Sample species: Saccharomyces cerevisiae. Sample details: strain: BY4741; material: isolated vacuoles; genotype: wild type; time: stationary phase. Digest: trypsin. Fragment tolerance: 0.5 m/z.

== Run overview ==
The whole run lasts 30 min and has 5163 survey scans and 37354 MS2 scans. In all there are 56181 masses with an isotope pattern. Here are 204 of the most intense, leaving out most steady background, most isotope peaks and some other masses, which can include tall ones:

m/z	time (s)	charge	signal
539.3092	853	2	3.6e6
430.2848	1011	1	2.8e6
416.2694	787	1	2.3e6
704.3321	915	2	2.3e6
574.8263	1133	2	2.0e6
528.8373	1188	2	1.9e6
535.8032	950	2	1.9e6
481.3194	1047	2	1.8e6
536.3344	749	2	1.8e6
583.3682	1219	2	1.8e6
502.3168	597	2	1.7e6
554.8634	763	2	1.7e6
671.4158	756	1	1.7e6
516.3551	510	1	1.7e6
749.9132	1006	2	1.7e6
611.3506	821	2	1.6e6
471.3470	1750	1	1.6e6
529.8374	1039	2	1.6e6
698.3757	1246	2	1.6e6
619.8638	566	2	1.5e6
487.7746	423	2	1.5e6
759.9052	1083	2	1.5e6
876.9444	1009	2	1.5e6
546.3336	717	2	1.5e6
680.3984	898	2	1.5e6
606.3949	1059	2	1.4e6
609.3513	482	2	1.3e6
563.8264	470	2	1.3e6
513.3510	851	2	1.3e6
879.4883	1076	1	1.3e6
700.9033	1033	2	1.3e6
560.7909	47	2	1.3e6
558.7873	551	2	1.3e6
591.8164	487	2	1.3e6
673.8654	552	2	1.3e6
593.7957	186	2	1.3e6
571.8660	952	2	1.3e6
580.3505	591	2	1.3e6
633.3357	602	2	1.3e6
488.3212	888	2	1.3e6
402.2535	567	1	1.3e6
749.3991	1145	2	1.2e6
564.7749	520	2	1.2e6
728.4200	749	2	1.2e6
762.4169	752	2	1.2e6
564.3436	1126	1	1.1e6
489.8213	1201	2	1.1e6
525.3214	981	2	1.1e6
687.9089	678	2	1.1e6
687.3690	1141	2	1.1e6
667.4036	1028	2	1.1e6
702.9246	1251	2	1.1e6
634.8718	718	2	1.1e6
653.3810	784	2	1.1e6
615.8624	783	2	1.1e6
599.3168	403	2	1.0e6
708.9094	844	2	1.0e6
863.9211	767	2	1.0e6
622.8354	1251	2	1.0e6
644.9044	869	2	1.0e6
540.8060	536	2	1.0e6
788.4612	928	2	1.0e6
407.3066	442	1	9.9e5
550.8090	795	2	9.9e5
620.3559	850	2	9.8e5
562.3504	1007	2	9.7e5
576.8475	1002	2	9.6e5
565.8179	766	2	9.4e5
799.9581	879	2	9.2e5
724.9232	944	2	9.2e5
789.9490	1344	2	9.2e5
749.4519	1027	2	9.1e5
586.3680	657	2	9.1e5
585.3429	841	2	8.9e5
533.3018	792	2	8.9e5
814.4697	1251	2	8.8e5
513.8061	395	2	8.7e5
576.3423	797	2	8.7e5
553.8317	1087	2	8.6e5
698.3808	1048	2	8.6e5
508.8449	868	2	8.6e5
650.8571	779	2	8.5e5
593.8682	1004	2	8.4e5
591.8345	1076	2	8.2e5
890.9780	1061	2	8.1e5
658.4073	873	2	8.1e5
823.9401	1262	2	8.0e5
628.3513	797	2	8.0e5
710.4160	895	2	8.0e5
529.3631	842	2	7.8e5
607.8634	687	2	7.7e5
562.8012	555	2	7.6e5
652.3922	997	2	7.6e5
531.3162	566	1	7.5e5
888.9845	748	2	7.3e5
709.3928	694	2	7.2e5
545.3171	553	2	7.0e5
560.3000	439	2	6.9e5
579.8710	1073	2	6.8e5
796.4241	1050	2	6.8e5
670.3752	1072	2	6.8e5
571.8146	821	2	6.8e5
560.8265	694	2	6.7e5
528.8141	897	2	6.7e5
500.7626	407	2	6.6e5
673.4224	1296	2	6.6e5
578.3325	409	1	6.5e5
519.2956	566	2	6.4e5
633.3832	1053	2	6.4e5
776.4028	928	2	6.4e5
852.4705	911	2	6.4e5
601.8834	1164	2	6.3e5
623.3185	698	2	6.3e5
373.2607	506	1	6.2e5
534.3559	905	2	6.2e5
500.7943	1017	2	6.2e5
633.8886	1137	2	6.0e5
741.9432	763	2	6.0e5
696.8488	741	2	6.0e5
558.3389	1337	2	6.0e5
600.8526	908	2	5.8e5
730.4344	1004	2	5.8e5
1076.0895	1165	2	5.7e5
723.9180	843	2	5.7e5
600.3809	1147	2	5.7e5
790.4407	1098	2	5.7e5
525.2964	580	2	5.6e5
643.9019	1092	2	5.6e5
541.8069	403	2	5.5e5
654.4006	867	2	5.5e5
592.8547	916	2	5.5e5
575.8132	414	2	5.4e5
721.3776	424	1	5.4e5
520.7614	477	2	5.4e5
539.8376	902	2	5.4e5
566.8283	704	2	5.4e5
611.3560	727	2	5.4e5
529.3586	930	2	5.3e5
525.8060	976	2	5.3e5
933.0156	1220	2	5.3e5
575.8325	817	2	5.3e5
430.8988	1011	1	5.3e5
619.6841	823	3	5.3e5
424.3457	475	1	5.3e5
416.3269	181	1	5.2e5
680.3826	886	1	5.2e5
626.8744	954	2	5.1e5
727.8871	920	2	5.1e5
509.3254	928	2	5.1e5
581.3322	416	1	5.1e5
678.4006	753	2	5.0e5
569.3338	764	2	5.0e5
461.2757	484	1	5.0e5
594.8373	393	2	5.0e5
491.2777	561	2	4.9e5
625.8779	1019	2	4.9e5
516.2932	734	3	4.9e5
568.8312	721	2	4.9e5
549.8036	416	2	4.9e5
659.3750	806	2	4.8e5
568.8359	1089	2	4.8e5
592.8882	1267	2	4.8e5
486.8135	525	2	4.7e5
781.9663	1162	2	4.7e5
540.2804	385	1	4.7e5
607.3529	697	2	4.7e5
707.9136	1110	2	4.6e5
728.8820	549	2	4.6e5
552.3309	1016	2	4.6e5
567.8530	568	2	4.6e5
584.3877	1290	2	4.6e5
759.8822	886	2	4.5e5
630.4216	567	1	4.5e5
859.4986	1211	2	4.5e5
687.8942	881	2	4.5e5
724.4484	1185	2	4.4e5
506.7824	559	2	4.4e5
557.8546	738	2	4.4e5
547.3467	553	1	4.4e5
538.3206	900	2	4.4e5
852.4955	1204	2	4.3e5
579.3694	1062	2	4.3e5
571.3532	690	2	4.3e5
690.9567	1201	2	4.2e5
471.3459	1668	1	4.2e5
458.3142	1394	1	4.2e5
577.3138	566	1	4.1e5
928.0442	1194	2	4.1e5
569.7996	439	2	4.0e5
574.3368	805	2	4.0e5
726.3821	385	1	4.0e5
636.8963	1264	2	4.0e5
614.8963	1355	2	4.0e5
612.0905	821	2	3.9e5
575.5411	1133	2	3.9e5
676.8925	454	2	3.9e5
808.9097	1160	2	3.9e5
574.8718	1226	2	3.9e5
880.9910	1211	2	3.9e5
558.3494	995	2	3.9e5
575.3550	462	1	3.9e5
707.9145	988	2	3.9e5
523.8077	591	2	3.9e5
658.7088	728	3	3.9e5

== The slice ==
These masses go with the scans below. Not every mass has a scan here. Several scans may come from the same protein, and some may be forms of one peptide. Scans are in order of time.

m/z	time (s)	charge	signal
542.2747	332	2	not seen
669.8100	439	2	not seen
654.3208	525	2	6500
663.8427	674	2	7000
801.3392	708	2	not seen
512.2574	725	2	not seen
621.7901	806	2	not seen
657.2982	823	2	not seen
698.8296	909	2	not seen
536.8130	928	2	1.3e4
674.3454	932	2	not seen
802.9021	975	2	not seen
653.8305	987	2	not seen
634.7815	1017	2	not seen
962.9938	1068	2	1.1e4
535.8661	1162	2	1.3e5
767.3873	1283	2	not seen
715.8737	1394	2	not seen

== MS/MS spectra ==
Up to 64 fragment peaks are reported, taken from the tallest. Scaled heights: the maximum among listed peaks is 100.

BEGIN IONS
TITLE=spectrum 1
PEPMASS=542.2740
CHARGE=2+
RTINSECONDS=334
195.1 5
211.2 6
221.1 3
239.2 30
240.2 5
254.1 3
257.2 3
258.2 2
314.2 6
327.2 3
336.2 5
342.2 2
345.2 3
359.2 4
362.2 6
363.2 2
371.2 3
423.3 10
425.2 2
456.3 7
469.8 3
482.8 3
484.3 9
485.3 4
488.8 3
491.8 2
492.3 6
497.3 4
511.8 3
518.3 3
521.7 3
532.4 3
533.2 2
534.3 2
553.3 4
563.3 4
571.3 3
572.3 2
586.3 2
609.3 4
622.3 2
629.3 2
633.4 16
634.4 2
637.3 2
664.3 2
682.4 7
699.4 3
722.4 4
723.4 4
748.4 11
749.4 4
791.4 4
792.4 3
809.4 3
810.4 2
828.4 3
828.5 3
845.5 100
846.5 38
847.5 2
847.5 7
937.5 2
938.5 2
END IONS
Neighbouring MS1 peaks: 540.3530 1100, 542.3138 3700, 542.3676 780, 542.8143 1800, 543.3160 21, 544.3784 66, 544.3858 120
Peak identities:
  362.2 y3
  532.4 y5
  633.4 y6
  748.4 y7
  845.5 y8
  239.2 b2
  336.2 b3
  609.3 b6
  722.4 b7
  809.4 b8
  937.5 b9
  257.2 y2-18
  345.2 y3-17
  828.4 y8-17
  221.1 b2-18
  791.4 b8-18
  211.2 a2
  423.3 a4 or y8(2+)
  363.2 y3 isotope
  634.4 y6 isotope
  749.4 y7 isotope
  792.4 b8-18 isotope
  846.5 y8 isotope
Best match: THPDTGISQK (prob. 0.99)
Protein: Histone H2B.2 (HTB2, P02294) (or a close relative)

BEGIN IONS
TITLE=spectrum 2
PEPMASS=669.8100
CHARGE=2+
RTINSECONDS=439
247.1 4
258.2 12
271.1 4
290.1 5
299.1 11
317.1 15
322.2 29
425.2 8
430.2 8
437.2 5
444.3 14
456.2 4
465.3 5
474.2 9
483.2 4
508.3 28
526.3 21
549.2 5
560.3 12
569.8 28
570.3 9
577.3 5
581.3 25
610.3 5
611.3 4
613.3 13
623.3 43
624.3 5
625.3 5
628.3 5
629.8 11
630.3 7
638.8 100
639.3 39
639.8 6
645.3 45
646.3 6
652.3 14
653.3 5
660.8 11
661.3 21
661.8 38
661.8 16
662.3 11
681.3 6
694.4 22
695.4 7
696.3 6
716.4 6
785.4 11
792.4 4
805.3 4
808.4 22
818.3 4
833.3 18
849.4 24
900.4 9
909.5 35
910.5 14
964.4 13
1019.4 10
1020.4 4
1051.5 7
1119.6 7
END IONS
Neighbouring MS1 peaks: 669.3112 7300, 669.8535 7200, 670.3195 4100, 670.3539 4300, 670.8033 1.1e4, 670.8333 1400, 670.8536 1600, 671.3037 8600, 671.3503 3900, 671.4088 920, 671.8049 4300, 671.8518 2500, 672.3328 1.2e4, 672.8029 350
Peak identities:
  465.3 y5
  623.3 y7
  694.4 y8
  808.4 y9
  909.5 y10
  317.1 b3
  430.2 b4
  645.3 b6
  716.4 b7
  549.2 y6-17
  299.1 b3-18
  628.3 b6-17
  660.8 prec-18(2+)
  624.3 y7 isotope
  646.3 b6 isotope
  695.4 y8 isotope
  910.5 y10 isotope
Best match: DNSLTNAGTGSSSK (prob. 0.90)
Protein: Ras-like protein 1 (RAS1, P01119)

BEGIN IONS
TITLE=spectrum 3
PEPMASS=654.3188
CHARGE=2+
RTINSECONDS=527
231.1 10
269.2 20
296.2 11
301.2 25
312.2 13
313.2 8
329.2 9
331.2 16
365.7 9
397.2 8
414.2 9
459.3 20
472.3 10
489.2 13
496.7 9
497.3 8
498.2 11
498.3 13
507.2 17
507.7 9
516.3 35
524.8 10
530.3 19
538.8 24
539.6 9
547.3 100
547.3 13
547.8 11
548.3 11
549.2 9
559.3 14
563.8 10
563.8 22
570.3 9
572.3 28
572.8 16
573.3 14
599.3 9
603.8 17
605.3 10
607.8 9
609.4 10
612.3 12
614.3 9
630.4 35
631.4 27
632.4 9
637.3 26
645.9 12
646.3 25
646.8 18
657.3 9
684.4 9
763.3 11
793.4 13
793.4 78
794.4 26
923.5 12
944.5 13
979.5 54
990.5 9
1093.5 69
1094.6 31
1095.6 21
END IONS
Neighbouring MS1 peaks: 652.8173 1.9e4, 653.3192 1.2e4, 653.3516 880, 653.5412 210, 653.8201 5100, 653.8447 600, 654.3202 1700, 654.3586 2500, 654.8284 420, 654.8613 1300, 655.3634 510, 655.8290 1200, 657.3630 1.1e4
Peak identities:
  459.3 y4
  516.3 y5
  630.4 y6
  793.4 y7
  397.2 y7(2+)
  979.5 y9
  1093.5 y10
  547.3 y10(2+)
  603.8 y11(2+)
  329.2 b3
  312.2 b3-17
  497.3 b5-18
  498.2 b5-17
  301.2 a3
  794.4 y7 isotope
  1094.6 y10 isotope
Best match: TINGEYNGNVAR (prob. 0.99)
Protein: Vacuolar basic amino acid transporter VSB1 (VSB1, P53273)

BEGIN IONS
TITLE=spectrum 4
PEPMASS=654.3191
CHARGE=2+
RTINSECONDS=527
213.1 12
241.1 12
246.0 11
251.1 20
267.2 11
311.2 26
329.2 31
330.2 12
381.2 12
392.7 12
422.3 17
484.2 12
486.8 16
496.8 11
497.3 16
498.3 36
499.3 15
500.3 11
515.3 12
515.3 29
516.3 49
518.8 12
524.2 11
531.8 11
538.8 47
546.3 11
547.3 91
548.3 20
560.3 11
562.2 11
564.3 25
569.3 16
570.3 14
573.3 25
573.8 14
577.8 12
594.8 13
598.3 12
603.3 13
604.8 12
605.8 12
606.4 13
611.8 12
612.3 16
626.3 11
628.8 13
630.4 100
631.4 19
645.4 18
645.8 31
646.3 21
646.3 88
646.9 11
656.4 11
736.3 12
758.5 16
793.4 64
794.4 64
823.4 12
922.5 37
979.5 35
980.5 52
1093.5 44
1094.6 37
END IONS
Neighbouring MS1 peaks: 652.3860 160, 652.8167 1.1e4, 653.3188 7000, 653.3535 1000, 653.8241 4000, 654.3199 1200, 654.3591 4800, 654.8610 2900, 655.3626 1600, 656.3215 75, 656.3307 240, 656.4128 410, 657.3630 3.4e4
Same precursor as scan 3 and at about the same time. The peaks in common include scan 3's b3, y5, y6, y7, y9, y10 and y10(2+).
Peak identities:
  516.3 y5
  630.4 y6
  793.4 y7
  922.5 y8
  979.5 y9
  1093.5 y10
  547.3 y10(2+)
  329.2 b3
  515.3 b5
  311.2 b3-18
  497.3 b5-18
  498.3 b5-17 or y5-18
  645.4 prec-18(2+)
  631.4 y6 isotope
  1094.6 y10 isotope
Best match: TINGEYNGNVAR (prob. 0.99)
Protein: Vacuolar basic amino acid transporter VSB1 (VSB1, P53273)

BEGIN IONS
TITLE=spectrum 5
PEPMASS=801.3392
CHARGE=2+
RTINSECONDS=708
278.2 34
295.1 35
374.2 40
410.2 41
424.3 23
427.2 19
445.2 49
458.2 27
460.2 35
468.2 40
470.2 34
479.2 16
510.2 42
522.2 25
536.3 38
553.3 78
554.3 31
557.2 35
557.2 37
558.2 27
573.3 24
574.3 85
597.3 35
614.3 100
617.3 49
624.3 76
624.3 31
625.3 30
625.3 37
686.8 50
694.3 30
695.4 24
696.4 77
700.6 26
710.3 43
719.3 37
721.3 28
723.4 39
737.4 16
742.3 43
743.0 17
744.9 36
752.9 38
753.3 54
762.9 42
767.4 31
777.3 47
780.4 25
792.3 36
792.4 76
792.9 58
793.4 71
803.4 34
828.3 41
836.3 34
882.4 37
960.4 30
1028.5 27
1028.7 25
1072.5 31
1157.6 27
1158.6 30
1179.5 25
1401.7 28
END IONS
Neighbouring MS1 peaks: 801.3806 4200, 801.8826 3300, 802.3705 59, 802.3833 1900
Peak identities:
  424.3 y3
  553.3 y4
  624.3 y5
  695.4 y6
  1028.5 y9
  1157.6 y10
  374.2 b4
  445.2 b5
  574.3 b6
  721.3 b7
  836.3 b8
  427.2 b5-18
  557.2 b6-17
  960.4 b10-18
  792.4 prec-18(2+)
  554.3 y4 isotope
Best match: NSGDAEFDAAAEYNK (prob. 0.99)
Protein: Monothiol glutaredoxin-7 (GRX7, P38068)

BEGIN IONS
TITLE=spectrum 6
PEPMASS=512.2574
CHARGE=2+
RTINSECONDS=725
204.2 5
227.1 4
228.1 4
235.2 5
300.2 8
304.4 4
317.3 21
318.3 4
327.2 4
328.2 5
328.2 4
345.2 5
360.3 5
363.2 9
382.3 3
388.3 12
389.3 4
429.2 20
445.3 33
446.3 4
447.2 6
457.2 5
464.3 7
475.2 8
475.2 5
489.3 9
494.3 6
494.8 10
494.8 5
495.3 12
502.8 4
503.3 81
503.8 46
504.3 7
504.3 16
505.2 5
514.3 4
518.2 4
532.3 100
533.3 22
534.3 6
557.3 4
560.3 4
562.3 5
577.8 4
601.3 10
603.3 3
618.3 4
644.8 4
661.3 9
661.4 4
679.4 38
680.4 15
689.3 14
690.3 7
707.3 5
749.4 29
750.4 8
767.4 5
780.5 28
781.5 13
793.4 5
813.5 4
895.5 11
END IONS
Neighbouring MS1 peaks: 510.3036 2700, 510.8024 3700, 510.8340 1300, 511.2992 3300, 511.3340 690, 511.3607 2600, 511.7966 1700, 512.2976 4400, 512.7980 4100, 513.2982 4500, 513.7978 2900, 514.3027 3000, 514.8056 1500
Peak identities:
  204.2 y2
  317.3 y3
  388.3 y4
  445.3 y5
  532.3 y6
  679.4 y7
  780.5 y8
  895.5 y9
  345.2 b3
  707.3 b7
  300.2 y3-17
  514.3 y6-18
  661.3 y7-18
  227.1 b2-17
  327.2 b3-18
  328.2 b3-17
  475.2 b4-17
  562.3 b5-17
  618.3 b6-18
  689.3 b7-18
  464.3 a4
  503.3 prec-18(2+)
  389.3 y4 isotope
  446.3 y5 isotope
  533.3 y6 isotope
  680.4 y7 isotope
  781.5 y8 isotope
Best match: QDTFSGALGK (prob. 0.99)
Protein: Fatty acid synthase subunit alpha (FAS2, P19097)

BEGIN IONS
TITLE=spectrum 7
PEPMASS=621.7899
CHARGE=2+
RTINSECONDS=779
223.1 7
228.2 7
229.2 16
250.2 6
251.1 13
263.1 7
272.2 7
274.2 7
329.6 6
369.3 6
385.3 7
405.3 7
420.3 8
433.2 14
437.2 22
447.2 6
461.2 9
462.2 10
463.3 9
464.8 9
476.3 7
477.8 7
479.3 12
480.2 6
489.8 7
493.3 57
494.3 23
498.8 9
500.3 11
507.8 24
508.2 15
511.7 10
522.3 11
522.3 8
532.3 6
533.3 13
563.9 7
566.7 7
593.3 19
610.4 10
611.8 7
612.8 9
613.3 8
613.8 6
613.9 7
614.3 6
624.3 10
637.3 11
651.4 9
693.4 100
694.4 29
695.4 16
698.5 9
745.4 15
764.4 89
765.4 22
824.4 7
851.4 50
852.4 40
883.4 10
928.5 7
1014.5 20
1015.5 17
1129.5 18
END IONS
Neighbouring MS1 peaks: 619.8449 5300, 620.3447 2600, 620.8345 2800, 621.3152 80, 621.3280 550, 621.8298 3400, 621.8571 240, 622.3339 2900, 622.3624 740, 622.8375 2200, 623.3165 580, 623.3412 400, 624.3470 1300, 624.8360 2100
Peak identities:
  493.3 y4
  693.4 y6
  764.4 y7
  851.4 y8
  1014.5 y9
  507.8 y9(2+)
  1129.5 y10
  229.2 b2
  479.3 b4
  272.2 y2-17
  476.3 y4-17
  498.8 y9-18(2+)
  461.2 b4-18
  462.2 b4-17
  532.3 b5-18
  522.3 a5
  593.3 a6
  612.8 prec-18(2+)
  494.3 y4 isotope
  694.4 y6 isotope
  765.4 y7 isotope
Best match: IDYSAAEGFNR (prob. 0.99)
Protein: Vacuolar basic amino acid transporter VSB1 (VSB1, P53273)

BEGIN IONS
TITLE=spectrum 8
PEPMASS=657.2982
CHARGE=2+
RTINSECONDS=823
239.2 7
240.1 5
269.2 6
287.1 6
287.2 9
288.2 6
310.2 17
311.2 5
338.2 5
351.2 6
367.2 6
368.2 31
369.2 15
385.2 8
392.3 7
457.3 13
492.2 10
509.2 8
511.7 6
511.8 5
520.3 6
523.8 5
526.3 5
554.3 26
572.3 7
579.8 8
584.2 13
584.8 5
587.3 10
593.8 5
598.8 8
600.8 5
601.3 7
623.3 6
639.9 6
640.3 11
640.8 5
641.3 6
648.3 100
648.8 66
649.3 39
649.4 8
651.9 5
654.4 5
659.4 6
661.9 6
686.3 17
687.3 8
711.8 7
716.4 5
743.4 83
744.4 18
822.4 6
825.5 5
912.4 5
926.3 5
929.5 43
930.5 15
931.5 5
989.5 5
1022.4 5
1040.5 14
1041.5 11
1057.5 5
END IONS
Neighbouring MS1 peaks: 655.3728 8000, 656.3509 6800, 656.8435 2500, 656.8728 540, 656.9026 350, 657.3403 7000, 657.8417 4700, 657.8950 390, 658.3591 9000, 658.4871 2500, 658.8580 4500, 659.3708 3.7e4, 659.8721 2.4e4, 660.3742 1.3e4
Peak identities:
  310.2 y2
  457.3 y3
  572.3 y4
  686.3 y5
  743.4 y6
  929.5 y7
  1057.5 y8
  385.2 b3
  912.4 y7-17
  1040.5 y8-17
  584.2 y9-18(2+)
  239.2 b2-18
  367.2 b3-18
  368.2 b3-17
  554.3 b4-17 or y4-18
  648.3 prec-18(2+)
  687.3 y5 isotope
  744.4 y6 isotope
  930.5 y7 isotope
  1041.5 y8-17 isotope
Best match: QQQWGNDFYK (prob. 0.99)
Protein: Fatty acid synthase subunit alpha (FAS2, P19097)

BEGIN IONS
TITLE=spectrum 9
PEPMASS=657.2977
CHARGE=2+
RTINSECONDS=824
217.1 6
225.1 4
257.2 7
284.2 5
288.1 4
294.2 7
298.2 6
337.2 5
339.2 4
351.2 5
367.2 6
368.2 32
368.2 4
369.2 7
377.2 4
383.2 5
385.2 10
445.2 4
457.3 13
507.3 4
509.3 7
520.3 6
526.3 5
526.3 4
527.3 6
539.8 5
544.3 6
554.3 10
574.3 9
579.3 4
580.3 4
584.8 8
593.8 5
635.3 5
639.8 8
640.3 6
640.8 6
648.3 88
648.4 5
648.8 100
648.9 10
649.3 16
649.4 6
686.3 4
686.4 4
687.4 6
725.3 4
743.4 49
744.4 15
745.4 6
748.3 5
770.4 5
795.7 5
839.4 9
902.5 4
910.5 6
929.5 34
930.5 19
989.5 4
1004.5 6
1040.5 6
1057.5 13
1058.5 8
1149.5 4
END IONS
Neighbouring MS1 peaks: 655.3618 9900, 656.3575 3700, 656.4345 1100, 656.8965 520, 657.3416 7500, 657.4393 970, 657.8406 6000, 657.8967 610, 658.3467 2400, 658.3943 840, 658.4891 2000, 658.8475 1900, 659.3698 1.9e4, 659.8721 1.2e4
Same precursor as scan 8 and at about the same time. Recurring here: scan 8's b3, y3, y5, y6, y7 and y8.
Peak identities:
  457.3 y3
  686.4 y5
  743.4 y6
  929.5 y7
  1057.5 y8
  257.2 b2
  385.2 b3
  1004.5 b8
  1040.5 y8-17
  367.2 b3-18
  368.2 b3-17
  839.4 b7-18
  1149.5 b9-18
  554.3 b4-17 or y4-18
  648.3 prec-18(2+)
  744.4 y6 isotope
  930.5 y7 isotope
  1058.5 y8 isotope
Best match: QQQWGNDFYK (prob. 0.99)
Protein: Fatty acid synthase subunit alpha (FAS2, P19097)

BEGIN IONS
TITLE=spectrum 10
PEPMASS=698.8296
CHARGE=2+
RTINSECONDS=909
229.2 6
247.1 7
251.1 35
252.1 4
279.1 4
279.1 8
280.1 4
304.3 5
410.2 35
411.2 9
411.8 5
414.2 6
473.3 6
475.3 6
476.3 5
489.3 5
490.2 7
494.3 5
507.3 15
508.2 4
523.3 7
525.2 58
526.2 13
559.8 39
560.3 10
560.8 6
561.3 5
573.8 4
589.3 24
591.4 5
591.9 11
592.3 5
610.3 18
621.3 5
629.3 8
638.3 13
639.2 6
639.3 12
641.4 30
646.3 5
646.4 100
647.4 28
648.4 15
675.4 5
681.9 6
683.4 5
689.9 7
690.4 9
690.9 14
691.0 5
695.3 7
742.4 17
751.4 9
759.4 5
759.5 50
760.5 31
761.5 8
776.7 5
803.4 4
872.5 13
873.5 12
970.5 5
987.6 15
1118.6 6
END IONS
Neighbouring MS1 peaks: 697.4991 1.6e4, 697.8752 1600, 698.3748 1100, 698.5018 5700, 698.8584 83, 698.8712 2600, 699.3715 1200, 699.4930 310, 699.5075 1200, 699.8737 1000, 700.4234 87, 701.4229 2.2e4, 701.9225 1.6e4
Peak identities:
  475.3 y4
  589.3 y5
  646.4 y6
  759.5 y7
  872.5 y8
  987.6 y9
  494.3 y9(2+)
  1118.6 y10
  559.8 y10(2+)
  641.4 y11(2+)
  279.1 b2
  410.2 b3
  525.2 b4
  638.3 b5
  751.4 b6
  629.3 y6-17
  742.4 y7-17
  970.5 y9-17
  507.3 b4-18
  251.1 a2
  610.3 a5
  689.9 prec-18(2+)
  411.2 b3 isotope
  508.2 b4-18 isotope
  526.2 b4 isotope
  639.2 b5 isotope
  647.4 y6 isotope
  760.5 y7 isotope
Best match: DYMDIIGNGDRK (prob. 0.99)
Protein: Vacuolar basic amino acid transporter VSB1 (VSB1, P53273)

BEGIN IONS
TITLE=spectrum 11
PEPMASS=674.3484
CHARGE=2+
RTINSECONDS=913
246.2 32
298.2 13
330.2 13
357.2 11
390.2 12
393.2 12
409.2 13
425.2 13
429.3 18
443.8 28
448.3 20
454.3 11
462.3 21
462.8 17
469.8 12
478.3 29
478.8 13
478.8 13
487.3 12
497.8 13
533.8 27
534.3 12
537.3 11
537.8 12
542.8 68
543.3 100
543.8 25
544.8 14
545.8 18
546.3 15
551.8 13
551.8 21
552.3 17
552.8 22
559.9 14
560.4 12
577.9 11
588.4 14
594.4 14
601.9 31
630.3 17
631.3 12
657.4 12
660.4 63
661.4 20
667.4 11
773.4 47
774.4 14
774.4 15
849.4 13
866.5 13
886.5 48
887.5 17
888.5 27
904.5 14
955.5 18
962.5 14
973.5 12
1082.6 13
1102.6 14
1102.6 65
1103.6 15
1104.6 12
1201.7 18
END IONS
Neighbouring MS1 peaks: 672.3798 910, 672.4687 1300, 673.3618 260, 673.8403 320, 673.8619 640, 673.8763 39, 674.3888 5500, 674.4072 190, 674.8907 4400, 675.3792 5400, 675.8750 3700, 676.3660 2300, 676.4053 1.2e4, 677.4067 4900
Peak identities:
  246.2 y2
  462.3 y4
  448.3 b3
  660.4 b5
  773.4 b6
  886.5 b7
  973.5 b8
  1102.6 b9
  1201.7 b10
  357.2 y3-18
  955.5 b8-18
  661.4 b5 isotope
  774.4 b6 isotope
  887.5 b7 isotope
  1103.6 b9 isotope
Best match: QYRPDIISEVQ (prob. 0.99)
Protein: Vacuolar basic amino acid transporter VSB1 (VSB1, P53273)

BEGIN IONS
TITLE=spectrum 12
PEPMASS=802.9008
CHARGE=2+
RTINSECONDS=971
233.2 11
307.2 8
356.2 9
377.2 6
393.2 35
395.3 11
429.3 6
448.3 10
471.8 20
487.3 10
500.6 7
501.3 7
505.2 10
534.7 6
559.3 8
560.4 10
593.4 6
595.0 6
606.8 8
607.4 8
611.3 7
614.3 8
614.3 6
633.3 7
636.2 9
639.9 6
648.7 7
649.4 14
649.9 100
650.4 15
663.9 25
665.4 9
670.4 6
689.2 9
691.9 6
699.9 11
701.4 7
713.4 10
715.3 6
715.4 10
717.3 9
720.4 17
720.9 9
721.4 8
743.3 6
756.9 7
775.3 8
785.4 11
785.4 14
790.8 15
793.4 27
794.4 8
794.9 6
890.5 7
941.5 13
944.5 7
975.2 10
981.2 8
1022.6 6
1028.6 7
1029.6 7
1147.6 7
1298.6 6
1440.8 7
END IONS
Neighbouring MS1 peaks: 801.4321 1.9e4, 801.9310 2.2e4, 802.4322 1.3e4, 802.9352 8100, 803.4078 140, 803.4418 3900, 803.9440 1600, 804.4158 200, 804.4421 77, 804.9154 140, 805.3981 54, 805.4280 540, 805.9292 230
Peak identities:
  393.2 y3
  793.4 y7
  614.3 b5
  713.4 b6
  1028.6 b9
  606.8 b11(2+)
  663.9 b12(2+)
  720.4 b13(2+)
  559.3 y5-18
  560.4 y5-17
  689.2 y6-17
  775.3 y7-18
  1298.6 a12
  794.4 y7 isotope
Best match: NVDREVVSEAINIM(+15.99) (prob. 0.99)
Protein: Fatty acid synthase subunit alpha (FAS2, P19097)

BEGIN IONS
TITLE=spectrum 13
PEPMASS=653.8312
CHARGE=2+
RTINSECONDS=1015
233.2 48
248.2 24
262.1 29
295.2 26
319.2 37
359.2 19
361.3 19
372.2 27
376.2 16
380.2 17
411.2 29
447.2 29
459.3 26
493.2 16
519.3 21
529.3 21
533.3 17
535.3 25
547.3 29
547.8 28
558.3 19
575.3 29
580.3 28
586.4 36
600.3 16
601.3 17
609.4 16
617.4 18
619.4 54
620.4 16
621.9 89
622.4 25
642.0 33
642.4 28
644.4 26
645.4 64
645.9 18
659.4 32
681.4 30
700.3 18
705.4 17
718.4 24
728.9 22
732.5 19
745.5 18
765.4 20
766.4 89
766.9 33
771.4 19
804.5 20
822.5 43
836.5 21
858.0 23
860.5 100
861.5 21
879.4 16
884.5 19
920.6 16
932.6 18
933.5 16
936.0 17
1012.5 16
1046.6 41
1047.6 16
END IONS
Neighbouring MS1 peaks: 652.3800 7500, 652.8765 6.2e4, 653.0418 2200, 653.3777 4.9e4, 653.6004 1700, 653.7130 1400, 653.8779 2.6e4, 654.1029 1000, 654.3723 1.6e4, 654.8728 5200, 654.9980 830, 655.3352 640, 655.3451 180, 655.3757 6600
Peak identities:
  248.2 y2
  361.3 y3
  619.4 y5
  732.5 y6
  860.5 y8
  1046.6 y10
  376.2 b3
  447.2 b4
  575.3 b6
  601.3 y5-18
  233.2 a2
  547.3 a6
  620.4 y5 isotope
  861.5 y8 isotope
  1047.6 y10 isotope
Best match: M(+15.99)IDAGALEEITK (prob. 0.99)
Protein: Fatty acid synthase subunit alpha (FAS2, P19097)

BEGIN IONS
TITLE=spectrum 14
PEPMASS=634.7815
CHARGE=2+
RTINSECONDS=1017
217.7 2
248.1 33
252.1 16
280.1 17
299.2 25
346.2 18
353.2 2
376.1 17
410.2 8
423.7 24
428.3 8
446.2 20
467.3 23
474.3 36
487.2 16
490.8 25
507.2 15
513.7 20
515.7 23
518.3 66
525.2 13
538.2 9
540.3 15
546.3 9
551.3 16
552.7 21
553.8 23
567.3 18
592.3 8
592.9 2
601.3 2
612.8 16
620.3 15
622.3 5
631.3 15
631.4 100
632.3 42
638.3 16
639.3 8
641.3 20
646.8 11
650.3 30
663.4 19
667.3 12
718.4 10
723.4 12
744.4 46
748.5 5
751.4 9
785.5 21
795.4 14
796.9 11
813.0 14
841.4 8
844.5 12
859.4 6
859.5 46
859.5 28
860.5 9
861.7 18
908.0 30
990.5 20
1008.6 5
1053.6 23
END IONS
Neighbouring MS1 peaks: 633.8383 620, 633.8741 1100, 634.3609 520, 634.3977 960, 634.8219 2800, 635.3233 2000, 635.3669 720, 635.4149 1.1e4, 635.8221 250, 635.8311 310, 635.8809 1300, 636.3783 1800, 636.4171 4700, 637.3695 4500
Against scan 10, this peptide measures about 128.10 Da lighter. Shared peaks include scan 10's b3, b4, b5 and b6. Moved by the same mass: scan 10's y6 to 518.3 (y5 here), y7 to 631.4 (y6 here), y8 to 744.4 (y7 here), y9 to 859.5 (y8 here), y10 to 990.5 (y9 here).
Peak identities:
  518.3 y5
  631.4 y6
  744.4 y7
  859.5 y8
  990.5 y9
  410.2 b3
  525.2 b4
  638.3 b5
  751.4 b6
  841.4 y8-18
  507.2 b4-18
  620.3 b5-18
  723.4 a6
  632.3 y6 isotope
  639.3 b5 isotope
Best match: DYMDIIGNGDR (prob. 0.99)
Protein: Vacuolar basic amino acid transporter VSB1 (VSB1, P53273)

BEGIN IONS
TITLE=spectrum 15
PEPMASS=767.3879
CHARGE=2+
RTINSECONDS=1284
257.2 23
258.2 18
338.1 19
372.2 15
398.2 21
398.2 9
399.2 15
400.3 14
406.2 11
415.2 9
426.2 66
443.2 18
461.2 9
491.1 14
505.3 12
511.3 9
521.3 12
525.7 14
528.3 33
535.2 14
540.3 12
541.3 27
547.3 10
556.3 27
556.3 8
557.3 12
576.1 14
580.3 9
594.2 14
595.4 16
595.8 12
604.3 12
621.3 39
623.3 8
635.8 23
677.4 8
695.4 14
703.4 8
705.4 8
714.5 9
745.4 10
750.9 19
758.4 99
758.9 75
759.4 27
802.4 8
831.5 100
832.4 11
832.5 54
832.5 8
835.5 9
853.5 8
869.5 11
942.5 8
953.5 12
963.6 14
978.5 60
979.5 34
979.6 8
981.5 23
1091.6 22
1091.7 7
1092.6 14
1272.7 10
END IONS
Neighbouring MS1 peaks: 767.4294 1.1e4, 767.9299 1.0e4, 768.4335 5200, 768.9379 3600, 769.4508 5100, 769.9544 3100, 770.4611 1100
Peak identities:
  621.3 y6
  831.5 y8
  978.5 y9
  1091.6 y10
  257.2 b3
  443.2 b4
  556.3 b5
  703.4 b6
  604.3 y6-17
  426.2 b4-17
  415.2 a4
  528.3 a5
  1272.7 a12
  758.4 prec-18(2+)
  832.4 y8 isotope
  979.5 y9 isotope
Best match: QAGWIFPIANSDSK (prob. 0.90)
Protein: Vacuolar basic amino acid transporter VSB1 (VSB1, P53273)

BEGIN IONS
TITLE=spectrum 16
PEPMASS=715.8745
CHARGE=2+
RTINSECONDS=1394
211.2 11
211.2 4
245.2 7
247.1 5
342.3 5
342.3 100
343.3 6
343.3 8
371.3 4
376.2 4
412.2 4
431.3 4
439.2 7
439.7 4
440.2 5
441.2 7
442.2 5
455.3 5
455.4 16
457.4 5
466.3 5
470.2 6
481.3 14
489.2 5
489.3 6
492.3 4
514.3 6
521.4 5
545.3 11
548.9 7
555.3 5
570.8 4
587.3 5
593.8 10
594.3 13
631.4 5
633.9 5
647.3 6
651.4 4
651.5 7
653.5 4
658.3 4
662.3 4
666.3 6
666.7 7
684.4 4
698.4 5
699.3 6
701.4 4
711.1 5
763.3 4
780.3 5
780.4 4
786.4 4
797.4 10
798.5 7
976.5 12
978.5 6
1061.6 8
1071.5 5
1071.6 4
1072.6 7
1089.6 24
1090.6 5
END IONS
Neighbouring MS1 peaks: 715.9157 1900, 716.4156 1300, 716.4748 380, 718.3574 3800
Peak identities:
  245.2 y2
  342.3 y3
  455.4 y4
  780.3 b6
  976.5 b8
  1089.6 b9
  545.3 b9(2+)
  593.8 b10(2+)
  763.3 b6-17
  1071.5 b9-18
  1072.6 b9-17
  1061.6 a9
  1090.6 b9 isotope
Best match: EYKDDEPVLPIL (prob. 0.99)
Protein: Vacuolar basic amino acid transporter VSB1 (VSB1, P53273)

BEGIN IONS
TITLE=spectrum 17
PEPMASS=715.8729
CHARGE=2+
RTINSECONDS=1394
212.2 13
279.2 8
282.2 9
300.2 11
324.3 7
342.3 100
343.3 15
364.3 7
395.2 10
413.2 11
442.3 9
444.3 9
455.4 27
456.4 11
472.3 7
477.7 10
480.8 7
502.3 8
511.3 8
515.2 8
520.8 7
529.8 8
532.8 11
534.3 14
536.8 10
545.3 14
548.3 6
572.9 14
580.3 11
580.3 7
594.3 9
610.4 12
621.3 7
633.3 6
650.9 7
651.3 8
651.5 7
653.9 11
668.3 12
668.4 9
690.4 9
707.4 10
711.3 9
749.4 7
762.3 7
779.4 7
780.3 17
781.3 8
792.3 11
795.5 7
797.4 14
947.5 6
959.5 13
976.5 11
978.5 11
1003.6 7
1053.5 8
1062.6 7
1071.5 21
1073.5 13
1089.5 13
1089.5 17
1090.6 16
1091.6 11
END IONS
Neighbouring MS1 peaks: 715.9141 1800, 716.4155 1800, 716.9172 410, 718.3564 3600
Same precursor as scan 16 and at about the same time. The peaks in common include scan 16's b6, b8, b9, y3 and y4.
Peak identities:
  342.3 y3
  455.4 y4
  651.3 b5
  780.3 b6
  976.5 b8
  1089.5 b9
  324.3 y3-18
  633.3 b5-18
  762.3 b6-18
  959.5 b8-17
  1071.5 b9-18
  456.4 y4 isotope
  781.3 b6 isotope
Best match: EYKDDEPVLPIL (prob. 0.65)
Protein: Vacuolar basic amino acid transporter VSB1 (VSB1, P53273), if the peptide is right

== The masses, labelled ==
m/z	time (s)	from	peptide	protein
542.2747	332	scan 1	THPDTGISQK	HTB2 (or a close relative)
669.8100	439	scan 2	DNSLTNAGTGSSSK	RAS1
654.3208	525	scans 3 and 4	TINGEYNGNVAR	VSB1
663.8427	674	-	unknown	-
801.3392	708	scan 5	NSGDAEFDAAAEYNK	GRX7
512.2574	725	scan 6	QDTFSGALGK	FAS2
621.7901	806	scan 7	IDYSAAEGFNR	VSB1
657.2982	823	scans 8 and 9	QQQWGNDFYK	FAS2
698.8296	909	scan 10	DYMDIIGNGDRK	VSB1
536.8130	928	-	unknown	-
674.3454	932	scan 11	QYRPDIISEVQ	VSB1
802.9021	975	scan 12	NVDREVVSEAINIM(+15.99)	FAS2
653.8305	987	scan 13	M(+15.99)IDAGALEEITK	FAS2
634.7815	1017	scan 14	DYMDIIGNGDR	VSB1
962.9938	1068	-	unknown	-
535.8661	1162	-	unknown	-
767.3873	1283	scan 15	QAGWIFPIANSDSK	VSB1
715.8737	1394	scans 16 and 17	EYKDDEPVLPIL	VSB1

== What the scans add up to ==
- Scans 3, 4, 7, 10, 11, 14, 15 and 16: 7 peptides of Vacuolar basic amino acid transporter VSB1 (VSB1, P53273). These scans cover residues 112-123, 436-449, 639-650, 722-732, 874-885 and 891-901 of its 1036 residues. Scan 17 may belong here too.
- Scans 6, 8, 9, 12 and 13: 4 peptides of Fatty acid synthase subunit alpha (FAS2, P19097). These scans cover residues 214-223, 322-333, 427-440 and 1505-1514 of its 1887 residues.